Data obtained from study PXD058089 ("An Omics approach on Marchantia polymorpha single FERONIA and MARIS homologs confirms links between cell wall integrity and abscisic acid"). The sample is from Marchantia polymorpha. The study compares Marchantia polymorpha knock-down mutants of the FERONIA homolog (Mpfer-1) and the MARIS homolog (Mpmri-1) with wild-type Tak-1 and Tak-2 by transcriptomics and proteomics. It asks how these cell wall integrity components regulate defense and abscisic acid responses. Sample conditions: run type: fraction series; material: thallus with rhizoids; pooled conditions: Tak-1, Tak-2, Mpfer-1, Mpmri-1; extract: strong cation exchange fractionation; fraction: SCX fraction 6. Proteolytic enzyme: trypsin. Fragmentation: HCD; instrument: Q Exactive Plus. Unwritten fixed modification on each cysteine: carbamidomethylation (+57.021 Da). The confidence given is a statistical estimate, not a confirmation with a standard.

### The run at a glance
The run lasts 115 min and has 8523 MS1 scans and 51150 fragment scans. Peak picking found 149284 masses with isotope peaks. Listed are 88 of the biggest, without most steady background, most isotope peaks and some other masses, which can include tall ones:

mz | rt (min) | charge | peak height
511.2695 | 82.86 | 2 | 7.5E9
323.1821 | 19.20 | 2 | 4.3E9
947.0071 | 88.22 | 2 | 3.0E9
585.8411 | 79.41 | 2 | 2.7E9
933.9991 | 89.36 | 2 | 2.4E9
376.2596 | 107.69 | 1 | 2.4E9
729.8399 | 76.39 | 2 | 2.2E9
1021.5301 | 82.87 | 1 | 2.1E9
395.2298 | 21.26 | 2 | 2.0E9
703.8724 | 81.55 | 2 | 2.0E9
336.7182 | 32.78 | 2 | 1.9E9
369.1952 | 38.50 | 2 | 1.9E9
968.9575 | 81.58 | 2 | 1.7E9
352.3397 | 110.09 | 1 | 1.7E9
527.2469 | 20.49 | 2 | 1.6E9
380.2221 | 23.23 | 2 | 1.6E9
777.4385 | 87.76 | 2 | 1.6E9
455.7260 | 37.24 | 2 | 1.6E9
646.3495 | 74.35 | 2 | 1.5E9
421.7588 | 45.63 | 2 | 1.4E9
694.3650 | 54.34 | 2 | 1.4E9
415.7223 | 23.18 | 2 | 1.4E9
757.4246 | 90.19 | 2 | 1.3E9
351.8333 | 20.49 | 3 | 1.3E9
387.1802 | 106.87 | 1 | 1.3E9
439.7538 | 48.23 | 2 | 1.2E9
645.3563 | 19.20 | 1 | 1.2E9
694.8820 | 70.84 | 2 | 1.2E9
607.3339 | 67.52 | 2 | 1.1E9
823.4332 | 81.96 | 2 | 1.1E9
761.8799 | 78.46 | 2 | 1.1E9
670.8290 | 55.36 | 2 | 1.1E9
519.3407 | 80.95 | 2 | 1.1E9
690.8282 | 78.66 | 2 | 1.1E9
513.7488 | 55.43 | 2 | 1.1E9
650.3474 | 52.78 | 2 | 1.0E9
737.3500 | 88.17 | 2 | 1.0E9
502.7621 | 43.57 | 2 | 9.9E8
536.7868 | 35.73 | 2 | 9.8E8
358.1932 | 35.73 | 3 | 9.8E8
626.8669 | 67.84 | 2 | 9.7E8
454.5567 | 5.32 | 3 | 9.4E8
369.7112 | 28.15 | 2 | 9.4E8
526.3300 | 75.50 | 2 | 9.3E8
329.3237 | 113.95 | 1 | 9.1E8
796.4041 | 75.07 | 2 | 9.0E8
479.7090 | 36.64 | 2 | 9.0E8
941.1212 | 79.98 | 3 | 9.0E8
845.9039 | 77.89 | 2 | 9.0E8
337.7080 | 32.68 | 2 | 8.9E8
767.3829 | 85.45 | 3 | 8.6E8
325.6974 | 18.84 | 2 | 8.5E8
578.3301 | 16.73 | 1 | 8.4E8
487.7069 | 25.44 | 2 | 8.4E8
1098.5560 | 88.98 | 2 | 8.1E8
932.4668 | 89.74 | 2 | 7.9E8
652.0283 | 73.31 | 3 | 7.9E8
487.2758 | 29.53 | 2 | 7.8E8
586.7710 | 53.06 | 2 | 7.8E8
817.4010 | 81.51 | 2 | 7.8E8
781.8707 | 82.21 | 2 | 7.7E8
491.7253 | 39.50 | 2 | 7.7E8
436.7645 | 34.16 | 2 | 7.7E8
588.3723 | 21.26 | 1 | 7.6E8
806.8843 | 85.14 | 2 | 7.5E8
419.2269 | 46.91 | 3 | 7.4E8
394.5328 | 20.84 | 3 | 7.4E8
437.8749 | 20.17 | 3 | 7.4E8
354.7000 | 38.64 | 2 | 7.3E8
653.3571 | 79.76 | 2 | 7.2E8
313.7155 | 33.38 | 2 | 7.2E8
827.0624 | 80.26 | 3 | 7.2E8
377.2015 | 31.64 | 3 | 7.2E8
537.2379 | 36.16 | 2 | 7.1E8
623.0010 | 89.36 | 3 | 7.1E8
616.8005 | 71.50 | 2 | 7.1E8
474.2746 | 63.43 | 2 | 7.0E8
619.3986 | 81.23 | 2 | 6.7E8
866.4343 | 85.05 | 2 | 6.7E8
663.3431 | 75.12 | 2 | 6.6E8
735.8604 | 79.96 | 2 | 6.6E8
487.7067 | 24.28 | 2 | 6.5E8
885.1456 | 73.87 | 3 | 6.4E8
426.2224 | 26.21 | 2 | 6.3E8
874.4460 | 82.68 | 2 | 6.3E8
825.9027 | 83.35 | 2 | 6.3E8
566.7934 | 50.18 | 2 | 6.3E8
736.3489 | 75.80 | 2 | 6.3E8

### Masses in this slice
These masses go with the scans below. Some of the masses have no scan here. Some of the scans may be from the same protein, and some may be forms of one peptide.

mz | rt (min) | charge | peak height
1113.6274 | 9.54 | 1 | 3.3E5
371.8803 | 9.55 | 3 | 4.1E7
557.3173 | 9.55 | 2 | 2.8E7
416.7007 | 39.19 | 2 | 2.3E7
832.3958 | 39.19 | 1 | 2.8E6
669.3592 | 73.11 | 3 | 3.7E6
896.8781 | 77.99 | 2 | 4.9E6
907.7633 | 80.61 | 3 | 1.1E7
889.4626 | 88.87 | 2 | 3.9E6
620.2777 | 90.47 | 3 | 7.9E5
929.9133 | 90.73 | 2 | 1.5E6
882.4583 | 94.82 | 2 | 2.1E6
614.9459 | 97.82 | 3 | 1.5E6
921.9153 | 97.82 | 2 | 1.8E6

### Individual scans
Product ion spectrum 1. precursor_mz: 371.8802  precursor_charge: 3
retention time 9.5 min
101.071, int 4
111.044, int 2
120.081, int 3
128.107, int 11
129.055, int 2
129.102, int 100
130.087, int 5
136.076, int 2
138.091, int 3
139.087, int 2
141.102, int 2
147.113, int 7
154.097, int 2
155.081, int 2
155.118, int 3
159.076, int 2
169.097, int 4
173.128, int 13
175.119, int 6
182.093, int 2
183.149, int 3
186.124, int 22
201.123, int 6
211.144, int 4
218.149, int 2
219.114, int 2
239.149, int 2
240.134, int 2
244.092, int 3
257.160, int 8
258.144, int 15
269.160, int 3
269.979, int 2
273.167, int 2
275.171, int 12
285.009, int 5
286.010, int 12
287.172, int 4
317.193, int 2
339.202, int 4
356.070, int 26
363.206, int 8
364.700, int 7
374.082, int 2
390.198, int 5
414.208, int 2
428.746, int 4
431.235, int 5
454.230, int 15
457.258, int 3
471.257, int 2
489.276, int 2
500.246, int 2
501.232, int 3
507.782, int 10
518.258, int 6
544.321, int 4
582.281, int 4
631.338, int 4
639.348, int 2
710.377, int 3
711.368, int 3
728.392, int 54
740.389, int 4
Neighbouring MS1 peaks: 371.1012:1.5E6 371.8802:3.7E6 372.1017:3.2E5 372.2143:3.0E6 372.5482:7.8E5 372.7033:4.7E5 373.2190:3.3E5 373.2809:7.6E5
Fragment assignments: 147.113 (y1 +K) | 275.171 (y2 +Q) | 138.091 (y2^2) | 390.198 (y3 +D) | 518.258 (y4 +Q) | 631.338 (y5 +L) | 728.392 (y6 +P) | 364.700 (y6^2) | 428.746 (y7^2 +K) | 457.258 (y8^2 +G) | 507.782 (y9^2 +T) | 201.123 (b2 +VT) | 258.144 (b3 +G) | 129.102 (y1-H2O) | 130.087 (y1-NH3) | 257.160 (y2-H2O) | 500.246 (y4-H2O) | 501.232 (y4-NH3) | 710.377 (y6-H2O) | 711.368 (y6-NH3) | 240.134 (b3-H2O) | 173.128 (a2) | 269.160 (internal TGK-H2O) | 287.172 (internal TGK) | 339.202 (internal PLQ) | 454.230 (internal PLQD) | 101.071 (immonium Q)
Peptide matches:
1. VTGKPLQDQK [very strong]

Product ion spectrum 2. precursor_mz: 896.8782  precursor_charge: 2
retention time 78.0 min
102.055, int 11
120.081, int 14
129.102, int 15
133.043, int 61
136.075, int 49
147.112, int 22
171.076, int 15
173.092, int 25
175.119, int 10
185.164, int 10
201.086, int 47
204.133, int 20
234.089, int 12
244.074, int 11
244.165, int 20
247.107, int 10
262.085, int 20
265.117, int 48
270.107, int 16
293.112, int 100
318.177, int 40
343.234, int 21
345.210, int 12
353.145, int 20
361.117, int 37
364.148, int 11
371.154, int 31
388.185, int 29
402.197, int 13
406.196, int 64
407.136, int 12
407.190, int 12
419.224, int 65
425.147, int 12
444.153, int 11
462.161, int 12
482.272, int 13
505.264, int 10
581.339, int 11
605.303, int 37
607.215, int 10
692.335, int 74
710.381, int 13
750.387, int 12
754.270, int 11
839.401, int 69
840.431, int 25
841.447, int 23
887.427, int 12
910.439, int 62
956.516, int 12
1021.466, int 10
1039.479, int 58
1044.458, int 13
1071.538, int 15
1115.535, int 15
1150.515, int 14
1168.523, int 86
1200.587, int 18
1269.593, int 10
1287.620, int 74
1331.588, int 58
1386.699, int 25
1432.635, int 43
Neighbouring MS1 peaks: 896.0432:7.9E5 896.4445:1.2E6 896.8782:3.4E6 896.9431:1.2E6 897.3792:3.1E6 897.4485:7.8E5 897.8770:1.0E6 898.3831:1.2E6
Fragment assignments: 147.112 (y1 +K) | 204.133 (y2 +G) | 318.177 (y3 +N) | 419.224 (y4 +T) | 605.303 (y5 +W) | 692.335 (y6 +S) | 839.401 (y7 +F) | 910.439 (y8 +A) | 1039.479 (y9 +E) | 1168.523 (y10 +E) | 1331.588 (y11 +Y) | 1432.635 (y12 +T) | 201.086 (b2 +AE) | 361.117 (b3 +C) | 462.161 (b4 +T) | 754.270 (b6 +YE) | 129.102 (y1-H2O) | 402.197 (y4-NH3) | 1021.466 (y9-H2O) | 1150.515 (y10-H2O) | 444.153 (b4-H2O) | 607.215 (b5-H2O) | 173.092 (a2) | 234.089 (internal CT-CO) | 244.074 (internal CT-H2O) | 247.107 (internal TY-H2O) | 262.085 (internal CT) | 265.117 (internal TY) | 407.136 (internal CTY-H2O) | 425.147 (internal CTY) | 102.055 (immonium E) | 120.081 (immonium F) | 133.043 (immonium C(cam)) | 136.075 (immonium Y)
Peptide matches:
1. AECTYEEAFSWTNGK [very strong]
Further peaks fit a co-eluting peptide: EYLVSEDFVEVHTPK (2+, m/z 896.44): 244.165 (y2) | 293.112 (b2) | 345.210 (y3) | 406.196 (b3) | 482.272 (y4) | 505.264 (b4) | 581.339 (y5) | 710.381 (y6) | 956.516 (y8) | 1071.538 (y9) | 1200.587 (y10) | 1287.620 (y11)

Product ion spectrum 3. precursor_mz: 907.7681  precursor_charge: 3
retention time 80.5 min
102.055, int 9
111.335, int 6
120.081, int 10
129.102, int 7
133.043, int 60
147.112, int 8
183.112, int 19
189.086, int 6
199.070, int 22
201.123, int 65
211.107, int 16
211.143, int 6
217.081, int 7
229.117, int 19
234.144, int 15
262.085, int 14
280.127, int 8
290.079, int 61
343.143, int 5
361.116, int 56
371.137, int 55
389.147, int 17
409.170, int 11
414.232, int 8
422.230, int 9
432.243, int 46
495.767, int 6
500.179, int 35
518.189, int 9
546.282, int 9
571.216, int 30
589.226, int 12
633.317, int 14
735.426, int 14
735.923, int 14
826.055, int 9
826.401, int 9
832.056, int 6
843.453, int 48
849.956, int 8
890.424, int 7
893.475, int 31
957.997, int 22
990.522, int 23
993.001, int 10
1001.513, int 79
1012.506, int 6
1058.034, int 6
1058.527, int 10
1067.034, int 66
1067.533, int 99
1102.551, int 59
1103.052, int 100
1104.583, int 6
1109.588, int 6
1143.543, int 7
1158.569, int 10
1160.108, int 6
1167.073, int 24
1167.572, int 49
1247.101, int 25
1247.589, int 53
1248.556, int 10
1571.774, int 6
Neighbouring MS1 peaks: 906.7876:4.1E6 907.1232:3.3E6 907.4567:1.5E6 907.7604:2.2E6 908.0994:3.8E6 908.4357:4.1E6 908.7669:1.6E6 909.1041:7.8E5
Fragment assignments: 147.112 (y1 +K) | 234.144 (y2 +S) | 432.243 (y4 +PT) | 546.282 (y5 +N) | 633.317 (y6 +S) | 843.453 (y8 +PL) | 422.230 (y8^2) | 990.522 (y9 +F) | 495.767 (y9^2) | 735.426 (y13^2) | 849.956 (y15^2 +ND) | 893.475 (y16^2 +S) | 957.997 (y17^2 +E) | 1001.513 (y18^2 +S) | 1067.034 (y19^2 +M) | 1102.551 (y20^2 +A) | 1167.073 (y21^2 +E) | 229.117 (b2 +EV) | 389.147 (b3 +C) | 518.189 (b4 +E) | 589.226 (b5 +A) | 129.102 (y1-H2O) | 414.232 (y4-H2O) | 993.001 (y18-NH3^2) | 1058.034 (y19-H2O^2) | 1058.527 (y19-NH3^2) | 211.107 (b2-H2O) | 371.137 (b3-H2O) | 500.179 (b4-H2O) | 571.216 (b5-H2O) | 102.055 (a1) | 201.123 (a2) | 189.086 (internal TS) | 199.070 (internal SE-H2O) | 211.143 (internal PI) | 217.081 (internal SE) | 262.085 (internal CE-CO) | 290.079 (internal CE) | 361.116 (internal CEA) | 120.081 (immonium F) | 133.043 (immonium C(cam)) | 735.923 (y13^2 iso1) | 1067.533 (y19^2 iso1) | 1103.052 (y20^2 iso1) | 1167.572 (y21^2 iso1)
Peptide matches:
1. EVCEAMSESNDRPIIFPLSNPTSK [very strong]

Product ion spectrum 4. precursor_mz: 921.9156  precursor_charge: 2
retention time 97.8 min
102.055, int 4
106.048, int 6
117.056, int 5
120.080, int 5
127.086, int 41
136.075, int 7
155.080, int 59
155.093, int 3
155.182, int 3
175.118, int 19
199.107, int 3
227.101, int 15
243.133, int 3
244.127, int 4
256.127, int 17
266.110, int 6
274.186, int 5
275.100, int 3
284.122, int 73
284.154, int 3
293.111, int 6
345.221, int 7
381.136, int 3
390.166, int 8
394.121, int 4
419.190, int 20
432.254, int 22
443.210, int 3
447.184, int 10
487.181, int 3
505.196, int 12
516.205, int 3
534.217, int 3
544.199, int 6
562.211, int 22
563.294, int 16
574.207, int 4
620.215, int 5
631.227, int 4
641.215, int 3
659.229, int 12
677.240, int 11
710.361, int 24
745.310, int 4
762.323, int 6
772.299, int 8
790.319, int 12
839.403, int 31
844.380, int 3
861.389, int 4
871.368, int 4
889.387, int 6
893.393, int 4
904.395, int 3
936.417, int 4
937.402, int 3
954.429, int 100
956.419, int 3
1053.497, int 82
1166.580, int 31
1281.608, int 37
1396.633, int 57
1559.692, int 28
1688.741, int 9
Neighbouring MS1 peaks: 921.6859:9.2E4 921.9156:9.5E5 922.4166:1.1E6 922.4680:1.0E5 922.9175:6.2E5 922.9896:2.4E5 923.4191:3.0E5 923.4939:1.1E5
Fragment assignments: 175.118 (y1 +R) | 274.186 (y2 +V) | 345.221 (y3 +A) | 432.254 (y4 +S) | 563.294 (y5 +M) | 710.361 (y6 +F) | 839.403 (y7 +E) | 954.429 (y8 +D) | 1053.497 (y9 +V) | 1166.580 (y10 +L) | 1281.608 (y11 +D) | 1396.633 (y12 +D) | 1559.692 (y13 +Y) | 1688.741 (y14 +E) | 893.393 (y15^2 +P) | 155.080 (b2 +GP) | 284.122 (b3 +E) | 447.184 (b4 +Y) | 562.211 (b5 +D) | 677.240 (b6 +D) | 790.319 (b7 +L) | 889.387 (b8 +V) | 936.417 (y8-H2O) | 937.402 (y8-NH3) | 266.110 (b3-H2O) | 544.199 (b5-H2O) | 659.229 (b6-H2O) | 127.086 (a2) | 256.127 (a3) | 419.190 (a4) | 534.217 (a5) | 762.323 (a7) | 861.389 (a8) | 199.107 (internal PE-CO) | 227.101 (internal PE) | 275.100 (internal EY-H2O) | 293.111 (internal EY) | 390.166 (internal PEY) | 394.121 (internal YDD) | 443.210 (internal DDLV) | 620.215 (internal PEYDD) | 102.055 (immonium E) | 120.080 (immonium F) | 136.075 (immonium Y)
Peptide matches:
1. GPEYDDLVDEFMSAVR [very strong]

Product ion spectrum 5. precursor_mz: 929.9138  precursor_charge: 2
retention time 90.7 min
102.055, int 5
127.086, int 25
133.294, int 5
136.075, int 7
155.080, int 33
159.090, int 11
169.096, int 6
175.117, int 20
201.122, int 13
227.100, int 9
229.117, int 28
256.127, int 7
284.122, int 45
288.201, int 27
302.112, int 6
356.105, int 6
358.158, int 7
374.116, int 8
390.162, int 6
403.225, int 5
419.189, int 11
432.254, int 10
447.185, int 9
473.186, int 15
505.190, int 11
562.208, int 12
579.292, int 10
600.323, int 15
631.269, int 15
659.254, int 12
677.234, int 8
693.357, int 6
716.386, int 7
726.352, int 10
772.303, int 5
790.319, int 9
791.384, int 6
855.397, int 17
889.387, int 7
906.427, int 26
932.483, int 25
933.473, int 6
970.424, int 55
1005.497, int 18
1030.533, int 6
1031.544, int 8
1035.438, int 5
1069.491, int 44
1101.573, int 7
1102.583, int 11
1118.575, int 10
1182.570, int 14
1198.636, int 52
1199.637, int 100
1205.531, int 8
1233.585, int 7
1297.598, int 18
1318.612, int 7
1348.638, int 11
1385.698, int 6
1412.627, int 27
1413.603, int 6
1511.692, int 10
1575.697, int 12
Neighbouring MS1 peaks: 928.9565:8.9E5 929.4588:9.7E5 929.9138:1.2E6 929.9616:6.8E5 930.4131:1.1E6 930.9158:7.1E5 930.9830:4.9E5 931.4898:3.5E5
Compared with scan 4, this peptide measures about 16.00 Da heavier. The peaks in common include that scan's b3, b4, b5, b6, b7, b8, y1 and y4. Moved by the same mass: scan 4's y5 to 579.292, y6 to 726.352, y7 to 855.397, y8 to 970.424, y9 to 1069.491.
Fragment assignments: 175.117 (y1 +R) | 432.254 (y4 +SAV) | 579.292 (y5 +M(ox)) | 726.352 (y6 +F) | 855.397 (y7 +E) | 970.424 (y8 +D) | 1069.491 (y9 +V) | 1182.570 (y10 +L) | 1297.598 (y11 +D) | 1412.627 (y12 +D) | 1575.697 (y13 +Y) | 155.080 (b2 +GP) | 284.122 (b3 +E) | 447.185 (b4 +Y) | 562.208 (b5 +D) | 677.234 (b6 +D) | 790.319 (b7 +L) | 889.387 (b8 +V) | 906.427 (y8-CH4SO) | 1005.497 (y9-CH4SO) | 1118.575 (y10-CH4SO) | 1511.692 (y13-CH4SO) | 772.303 (b7-H2O) | 127.086 (a2) | 256.127 (a3) | 419.189 (a4) | 227.100 (internal PE) | 390.162 (internal PEY) | 505.190 (internal PEYD) | 102.055 (immonium E) | 136.075 (immonium Y)
Peptide matches:
1. GPEYDDLVDEFM(ox)SAVR [very strong]
Further peaks fit a co-eluting peptide: VEEDWPAVSQALEDIR (2+, m/z 928.95): 229.117 (b2) | 288.201 (y2) | 358.158 (b3) | 403.225 (y3) | 473.186 (b4) | 716.386 (y6) | 1198.636 (y11)

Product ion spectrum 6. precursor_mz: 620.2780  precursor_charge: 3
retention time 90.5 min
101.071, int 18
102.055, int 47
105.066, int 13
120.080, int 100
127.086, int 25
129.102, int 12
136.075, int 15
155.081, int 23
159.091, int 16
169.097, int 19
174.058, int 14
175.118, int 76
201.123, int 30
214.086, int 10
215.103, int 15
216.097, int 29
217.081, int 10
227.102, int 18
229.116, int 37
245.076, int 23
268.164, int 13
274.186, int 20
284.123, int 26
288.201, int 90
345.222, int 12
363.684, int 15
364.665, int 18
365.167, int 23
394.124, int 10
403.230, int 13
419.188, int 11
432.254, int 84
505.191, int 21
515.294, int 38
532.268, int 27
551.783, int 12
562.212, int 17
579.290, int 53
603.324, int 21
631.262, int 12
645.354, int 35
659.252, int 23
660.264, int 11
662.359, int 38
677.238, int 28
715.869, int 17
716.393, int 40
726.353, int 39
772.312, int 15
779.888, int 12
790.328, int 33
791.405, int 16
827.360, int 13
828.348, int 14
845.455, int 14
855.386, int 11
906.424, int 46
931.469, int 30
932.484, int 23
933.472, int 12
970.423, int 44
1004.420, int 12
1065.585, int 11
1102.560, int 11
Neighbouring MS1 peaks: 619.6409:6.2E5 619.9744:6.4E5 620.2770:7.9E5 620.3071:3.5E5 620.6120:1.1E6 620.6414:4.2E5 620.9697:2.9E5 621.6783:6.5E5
Same neutral mass as scan 5, at another charge and at about the same time. Shared peaks include scan 5's b5, b6, b7, y1, y4, y5, y6 and y8.
Fragment assignments: 175.118 (y1 +R) | 274.186 (y2 +V) | 345.222 (y3 +A) | 432.254 (y4 +S) | 579.290 (y5 +M(ox)) | 726.353 (y6 +F) | 363.684 (y6^2) | 970.423 (y8 +DE) | 155.081 (b2 +GP) | 284.123 (b3 +E) | 562.212 (b5 +YD) | 677.238 (b6 +D) | 790.328 (b7 +L) | 1004.420 (b9 +VD) | 515.294 (y5-CH4SO) | 662.359 (y6-CH4SO) | 791.405 (y7-CH4SO) | 906.424 (y8-CH4SO) | 772.312 (b7-H2O) | 127.086 (a2) | 394.124 (internal YDD) | 505.191 (internal PEYD) | 102.055 (immonium E) | 120.080 (immonium F) | 136.075 (immonium Y)
Peptide matches:
1. GPEYDDLVDEFM(ox)SAVR [very strong]
Further peaks fit a co-eluting peptide: VEEDWPAVSQALEDIR (3+, m/z 619.64): 229.116 (b2) | 288.201 (y2) | 403.230 (y3) | 532.268 (y4) | 645.354 (y5) | 716.393 (y6)

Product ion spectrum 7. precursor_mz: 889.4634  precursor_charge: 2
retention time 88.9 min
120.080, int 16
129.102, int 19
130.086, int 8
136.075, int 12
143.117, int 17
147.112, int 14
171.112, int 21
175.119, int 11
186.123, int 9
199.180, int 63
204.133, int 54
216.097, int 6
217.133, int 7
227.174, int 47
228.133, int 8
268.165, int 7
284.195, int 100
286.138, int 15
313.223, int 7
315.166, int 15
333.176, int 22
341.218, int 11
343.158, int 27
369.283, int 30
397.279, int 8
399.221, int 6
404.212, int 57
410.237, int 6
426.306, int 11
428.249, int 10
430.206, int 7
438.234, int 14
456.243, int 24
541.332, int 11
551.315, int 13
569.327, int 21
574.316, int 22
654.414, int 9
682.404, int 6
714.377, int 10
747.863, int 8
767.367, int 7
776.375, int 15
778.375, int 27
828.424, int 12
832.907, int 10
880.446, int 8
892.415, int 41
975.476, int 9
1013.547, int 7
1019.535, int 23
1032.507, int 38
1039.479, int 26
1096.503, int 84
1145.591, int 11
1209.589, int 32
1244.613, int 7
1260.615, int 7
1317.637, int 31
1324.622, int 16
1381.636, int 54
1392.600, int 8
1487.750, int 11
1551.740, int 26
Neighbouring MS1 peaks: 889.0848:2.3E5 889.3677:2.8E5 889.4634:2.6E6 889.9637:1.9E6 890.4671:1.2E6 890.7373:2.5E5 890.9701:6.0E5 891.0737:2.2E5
Fragment assignments: 147.112 (y1 +K) | 204.133 (y2 +G) | 333.176 (y3 +E) | 404.212 (y4 +A) | 574.316 (y6 +GI) | 778.375 (y8 +GM(ox)) | 892.415 (y9 +N) | 1039.479 (y10 +F) | 1096.503 (y11 +G) | 1209.589 (y12 +L) | 1324.622 (y13 +D) | 1381.636 (y14 +G) | 747.863 (y15^2 +L) | 1551.740 (y16 +G) | 776.375 (y16^2) | 832.907 (y17^2 +L) | 227.174 (b2 +IL) | 284.195 (b3 +G) | 397.279 (b4 +L) | 569.327 (b6 +GD) | 682.404 (b7 +L) | 129.102 (y1-H2O) | 130.086 (y1-NH3) | 186.123 (y2-H2O) | 315.166 (y3-H2O) | 714.377 (y8-CH4SO) | 1032.507 (y11-CH4SO) | 1145.591 (y12-CH4SO) | 1260.615 (y13-CH4SO) | 1317.637 (y14-CH4SO) | 1487.750 (y16-CH4SO) | 767.367 (y16-H2O^2) | 551.315 (b6-H2O) | 199.180 (a2) | 369.283 (a4) | 541.332 (a6) | 654.414 (a7) | 880.446 (parent-H2O^2) | 143.117 (internal LG-CO) | 171.112 (internal LG) | 228.133 (internal GLG) | 286.138 (internal LGD) | 341.218 (internal LGLG) | 343.158 (internal GLGD) | 399.221 (internal LGDL) | 120.080 (immonium F)
Peptide matches:
1. ILGLGDLGFNGM(ox)GIAEGK [very strong]

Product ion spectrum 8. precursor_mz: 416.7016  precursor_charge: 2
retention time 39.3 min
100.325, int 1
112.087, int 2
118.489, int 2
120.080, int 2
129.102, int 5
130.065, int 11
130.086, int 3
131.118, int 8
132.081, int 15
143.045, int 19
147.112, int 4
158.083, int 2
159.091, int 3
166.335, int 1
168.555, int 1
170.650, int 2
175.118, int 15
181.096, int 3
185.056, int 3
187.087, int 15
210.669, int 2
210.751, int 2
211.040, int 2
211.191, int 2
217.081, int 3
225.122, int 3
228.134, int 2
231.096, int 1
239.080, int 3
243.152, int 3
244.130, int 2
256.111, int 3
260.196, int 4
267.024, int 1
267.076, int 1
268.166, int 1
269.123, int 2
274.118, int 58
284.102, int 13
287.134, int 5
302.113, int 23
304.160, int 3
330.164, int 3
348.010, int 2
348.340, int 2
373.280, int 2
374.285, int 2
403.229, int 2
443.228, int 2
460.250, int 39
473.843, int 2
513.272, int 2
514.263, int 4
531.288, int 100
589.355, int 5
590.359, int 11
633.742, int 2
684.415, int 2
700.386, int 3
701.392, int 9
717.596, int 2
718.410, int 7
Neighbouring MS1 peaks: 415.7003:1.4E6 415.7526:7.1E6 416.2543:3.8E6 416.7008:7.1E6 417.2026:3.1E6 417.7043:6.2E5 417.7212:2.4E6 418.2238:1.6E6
Fragment assignments: 175.118 (y1 +R) | 304.160 (y2 +E) | 403.229 (y3 +V) | 460.250 (y4 +G) | 531.288 (y5 +A) | 302.113 (b2 +DW) | 287.134 (y2-NH3) | 443.228 (y4-NH3) | 513.272 (y5-H2O) | 514.263 (y5-NH3) | 284.102 (b2-H2O) | 274.118 (a2) | 228.134 (internal AGV) | 112.087 (immonium R-NH3) | 159.091 (immonium W)
Peptide matches:
1. DWAGVER [very strong]

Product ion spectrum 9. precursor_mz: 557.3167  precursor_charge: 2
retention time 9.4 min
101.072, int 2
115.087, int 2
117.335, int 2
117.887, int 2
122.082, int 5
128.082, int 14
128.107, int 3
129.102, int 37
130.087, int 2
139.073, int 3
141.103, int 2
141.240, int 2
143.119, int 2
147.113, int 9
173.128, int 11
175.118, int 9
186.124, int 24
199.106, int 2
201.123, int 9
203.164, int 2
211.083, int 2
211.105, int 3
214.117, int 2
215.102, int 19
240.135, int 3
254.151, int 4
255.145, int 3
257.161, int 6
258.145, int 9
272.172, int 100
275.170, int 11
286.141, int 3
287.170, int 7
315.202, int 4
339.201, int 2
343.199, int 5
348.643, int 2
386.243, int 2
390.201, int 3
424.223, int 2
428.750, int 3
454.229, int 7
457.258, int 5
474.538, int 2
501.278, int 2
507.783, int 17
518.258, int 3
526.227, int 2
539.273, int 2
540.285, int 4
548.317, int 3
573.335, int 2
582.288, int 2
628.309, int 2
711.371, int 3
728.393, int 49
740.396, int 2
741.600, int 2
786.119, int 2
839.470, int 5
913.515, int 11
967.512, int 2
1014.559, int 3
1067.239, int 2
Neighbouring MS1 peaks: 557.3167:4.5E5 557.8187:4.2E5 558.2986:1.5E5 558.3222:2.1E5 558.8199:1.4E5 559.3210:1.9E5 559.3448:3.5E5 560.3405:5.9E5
Same neutral mass as scan 1, in a different charge state and at about the same time. The peaks in common include that scan's y1, y2, y3, y4, y6, y7^2, y8^2 and y9^2.
Fragment assignments: 147.113 (y1 +K) | 275.170 (y2 +Q) | 390.201 (y3 +D) | 518.258 (y4 +Q) | 728.393 (y6 +PL) | 428.750 (y7^2 +K) | 913.515 (y8 +G) | 457.258 (y8^2) | 1014.559 (y9 +T) | 507.783 (y9^2) | 201.123 (b2 +VT) | 258.145 (b3 +G) | 386.243 (b4 +K) | 839.470 (b8) | 967.512 (b9 +Q) | 129.102 (y1-H2O) | 130.087 (y1-NH3) | 257.161 (y2-H2O) | 711.371 (y6-NH3) | 240.135 (b3-H2O) | 173.128 (a2) | 548.317 (parent-H2O^2) | 287.170 (internal TGK) | 339.201 (internal PLQ) | 454.229 (internal PLQD) | 582.288 (internal PLQDQ) | 101.072 (immonium Q)
Peptide matches:
1. VTGKPLQDQK [very strong]

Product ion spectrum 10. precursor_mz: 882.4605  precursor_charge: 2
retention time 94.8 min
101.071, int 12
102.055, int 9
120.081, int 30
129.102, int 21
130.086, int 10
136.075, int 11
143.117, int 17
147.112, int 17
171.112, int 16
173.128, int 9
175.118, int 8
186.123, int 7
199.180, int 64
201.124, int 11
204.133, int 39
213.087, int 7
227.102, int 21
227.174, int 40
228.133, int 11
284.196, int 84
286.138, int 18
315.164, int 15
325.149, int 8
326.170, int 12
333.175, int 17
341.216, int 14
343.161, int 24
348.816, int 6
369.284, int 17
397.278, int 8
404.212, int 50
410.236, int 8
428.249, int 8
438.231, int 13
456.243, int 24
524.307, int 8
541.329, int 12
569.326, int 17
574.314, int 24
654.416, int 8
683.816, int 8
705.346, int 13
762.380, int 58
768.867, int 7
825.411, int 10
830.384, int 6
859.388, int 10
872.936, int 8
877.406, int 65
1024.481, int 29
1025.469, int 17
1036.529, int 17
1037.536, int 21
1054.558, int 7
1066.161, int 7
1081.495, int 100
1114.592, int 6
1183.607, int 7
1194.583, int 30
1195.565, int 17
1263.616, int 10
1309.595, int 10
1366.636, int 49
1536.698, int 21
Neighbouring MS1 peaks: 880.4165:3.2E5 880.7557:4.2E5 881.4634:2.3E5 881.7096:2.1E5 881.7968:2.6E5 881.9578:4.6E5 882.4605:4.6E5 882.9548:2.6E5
Fragment assignments: 147.112 (y1 +K) | 204.133 (y2 +G) | 333.175 (y3 +E) | 404.212 (y4 +A) | 574.314 (y6 +GI) | 762.380 (y8 +GM) | 877.406 (y9 +N(deam)) | 1024.481 (y10 +F) | 1081.495 (y11 +G) | 1194.583 (y12 +L) | 1309.595 (y13 +D) | 1366.636 (y14 +G) | 683.816 (y14^2) | 768.867 (y16^2 +GL) | 825.411 (y17^2 +L) | 227.174 (b2 +IL) | 284.196 (b3 +G) | 397.278 (b4 +L) | 569.326 (b6 +GD) | 129.102 (y1-H2O) | 130.086 (y1-NH3) | 186.123 (y2-H2O) | 315.164 (y3-H2O) | 859.388 (y9-H2O) | 199.180 (a2) | 369.284 (a4) | 541.329 (a6) | 143.117 (internal LG-CO) | 171.112 (internal LG) | 228.133 (internal GLG) | 286.138 (internal LGD) | 341.216 (internal LGLG) | 343.161 (internal GLGD) | 102.055 (immonium E) | 120.081 (immonium F)
Peptide matches:
1. ILGLGDLGFN(deam)GMGIAEGK at M+1 [strong]

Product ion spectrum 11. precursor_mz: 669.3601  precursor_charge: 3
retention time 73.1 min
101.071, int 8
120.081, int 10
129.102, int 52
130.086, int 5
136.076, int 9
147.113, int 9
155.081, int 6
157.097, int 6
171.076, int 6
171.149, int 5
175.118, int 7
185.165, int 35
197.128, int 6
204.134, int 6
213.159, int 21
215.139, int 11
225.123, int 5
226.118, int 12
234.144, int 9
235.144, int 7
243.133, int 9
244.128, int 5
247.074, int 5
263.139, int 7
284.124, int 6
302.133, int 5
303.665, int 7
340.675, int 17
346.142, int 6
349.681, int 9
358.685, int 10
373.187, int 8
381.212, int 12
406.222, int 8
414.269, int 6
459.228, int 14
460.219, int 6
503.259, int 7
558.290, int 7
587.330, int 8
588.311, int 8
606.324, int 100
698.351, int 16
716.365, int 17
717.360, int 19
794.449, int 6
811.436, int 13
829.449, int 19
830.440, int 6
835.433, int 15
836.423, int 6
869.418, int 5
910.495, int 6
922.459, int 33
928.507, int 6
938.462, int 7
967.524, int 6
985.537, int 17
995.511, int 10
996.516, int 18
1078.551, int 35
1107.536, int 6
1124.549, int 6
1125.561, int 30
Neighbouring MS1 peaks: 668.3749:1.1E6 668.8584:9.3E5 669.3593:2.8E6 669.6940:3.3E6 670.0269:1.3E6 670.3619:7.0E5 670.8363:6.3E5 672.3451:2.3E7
Fragment assignments: 147.113 (y1 +K) | 234.144 (y2 +S) | 381.212 (y3 +F) | 606.324 (y6 +PGA) | 303.665 (y6^2) | 835.433 (y8 +TQ) | 922.459 (y9 +S) | 1078.551 (y11 +GV) | 243.133 (b2 +EL) | 716.365 (b6) | 358.685 (b6^2) | 829.449 (b7 +L) | 928.507 (b8 +V) | 985.537 (b9 +G) | 129.102 (y1-H2O) | 130.086 (y1-NH3) | 588.311 (y6-H2O) | 717.360 (y7-NH3) | 225.123 (b2-H2O) | 698.351 (b6-H2O) | 349.681 (b6-H2O^2) | 811.436 (b7-H2O) | 406.222 (b7-H2O^2) | 967.524 (b9-H2O) | 215.139 (a2) | 155.081 (internal PG) | 157.097 (internal VG) | 185.165 (internal LV-CO) | 213.159 (internal LV) | 226.118 (internal QP) | 244.128 (internal GVS) | 346.142 (internal PTM(ox)) | 373.187 (internal PGAF) | 459.228 (internal PTM(ox)L) | 460.219 (internal PGAFS) | 558.290 (internal PTM(ox)LV) | 101.071 (immonium Q) | 120.081 (immonium F)
Peptide matches:
1. ELKPTM(ox)LVGVSTQPGAFSK [very strong]

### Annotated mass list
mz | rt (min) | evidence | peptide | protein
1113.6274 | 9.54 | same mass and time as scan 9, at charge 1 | VTGKPLQDQK | Malic enzyme (A0AAF6C0Q8)
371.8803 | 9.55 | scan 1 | VTGKPLQDQK | Malic enzyme (A0AAF6C0Q8)
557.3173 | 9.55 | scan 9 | VTGKPLQDQK | Malic enzyme (A0AAF6C0Q8)
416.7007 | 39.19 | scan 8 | DWAGVER | Malic enzyme (A0AAF6C0Q8)
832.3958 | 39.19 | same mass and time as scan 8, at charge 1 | DWAGVER | Malic enzyme (A0AAF6C0Q8)
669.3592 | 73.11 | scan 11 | ELKPTM(ox)LVGVSTQPGAFSK | Malic enzyme (A0AAF6C0Q8)
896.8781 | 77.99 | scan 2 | AECTYEEAFSWTNGK | Malic enzyme (A0AAF6C0Q8)
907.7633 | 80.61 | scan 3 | EVCEAMSESNDRPIIFPLSNPTSK | Malic enzyme (A0AAF6C0Q8)
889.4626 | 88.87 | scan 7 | ILGLGDLGFNGM(ox)GIAEGK | Malic enzyme (A0AAF6C0Q8)
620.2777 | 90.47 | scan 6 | GPEYDDLVDEFM(ox)SAVR | Malic enzyme (A0AAF6C0Q8)
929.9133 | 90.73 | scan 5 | GPEYDDLVDEFM(ox)SAVR | Malic enzyme (A0AAF6C0Q8)
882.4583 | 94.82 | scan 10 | ILGLGDLGFN(deam)GMGIAEGK at M+1 | Malic enzyme (A0AAF6C0Q8)
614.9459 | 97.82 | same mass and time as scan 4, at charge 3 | GPEYDDLVDEFMSAVR | Malic enzyme (A0AAF6C0Q8)
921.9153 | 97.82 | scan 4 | GPEYDDLVDEFMSAVR | Malic enzyme (A0AAF6C0Q8)

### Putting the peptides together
- Scans 1, 2, 3, 4, 5, 6, 7, 8, 9, 10 and 11: 7 peptides of Malic enzyme (Mp_7g17310, A0AAF6C0Q8). These scans cover residues 87-93, 105-122, 167-182, 235-244 and 319-376 of its 1019 residues.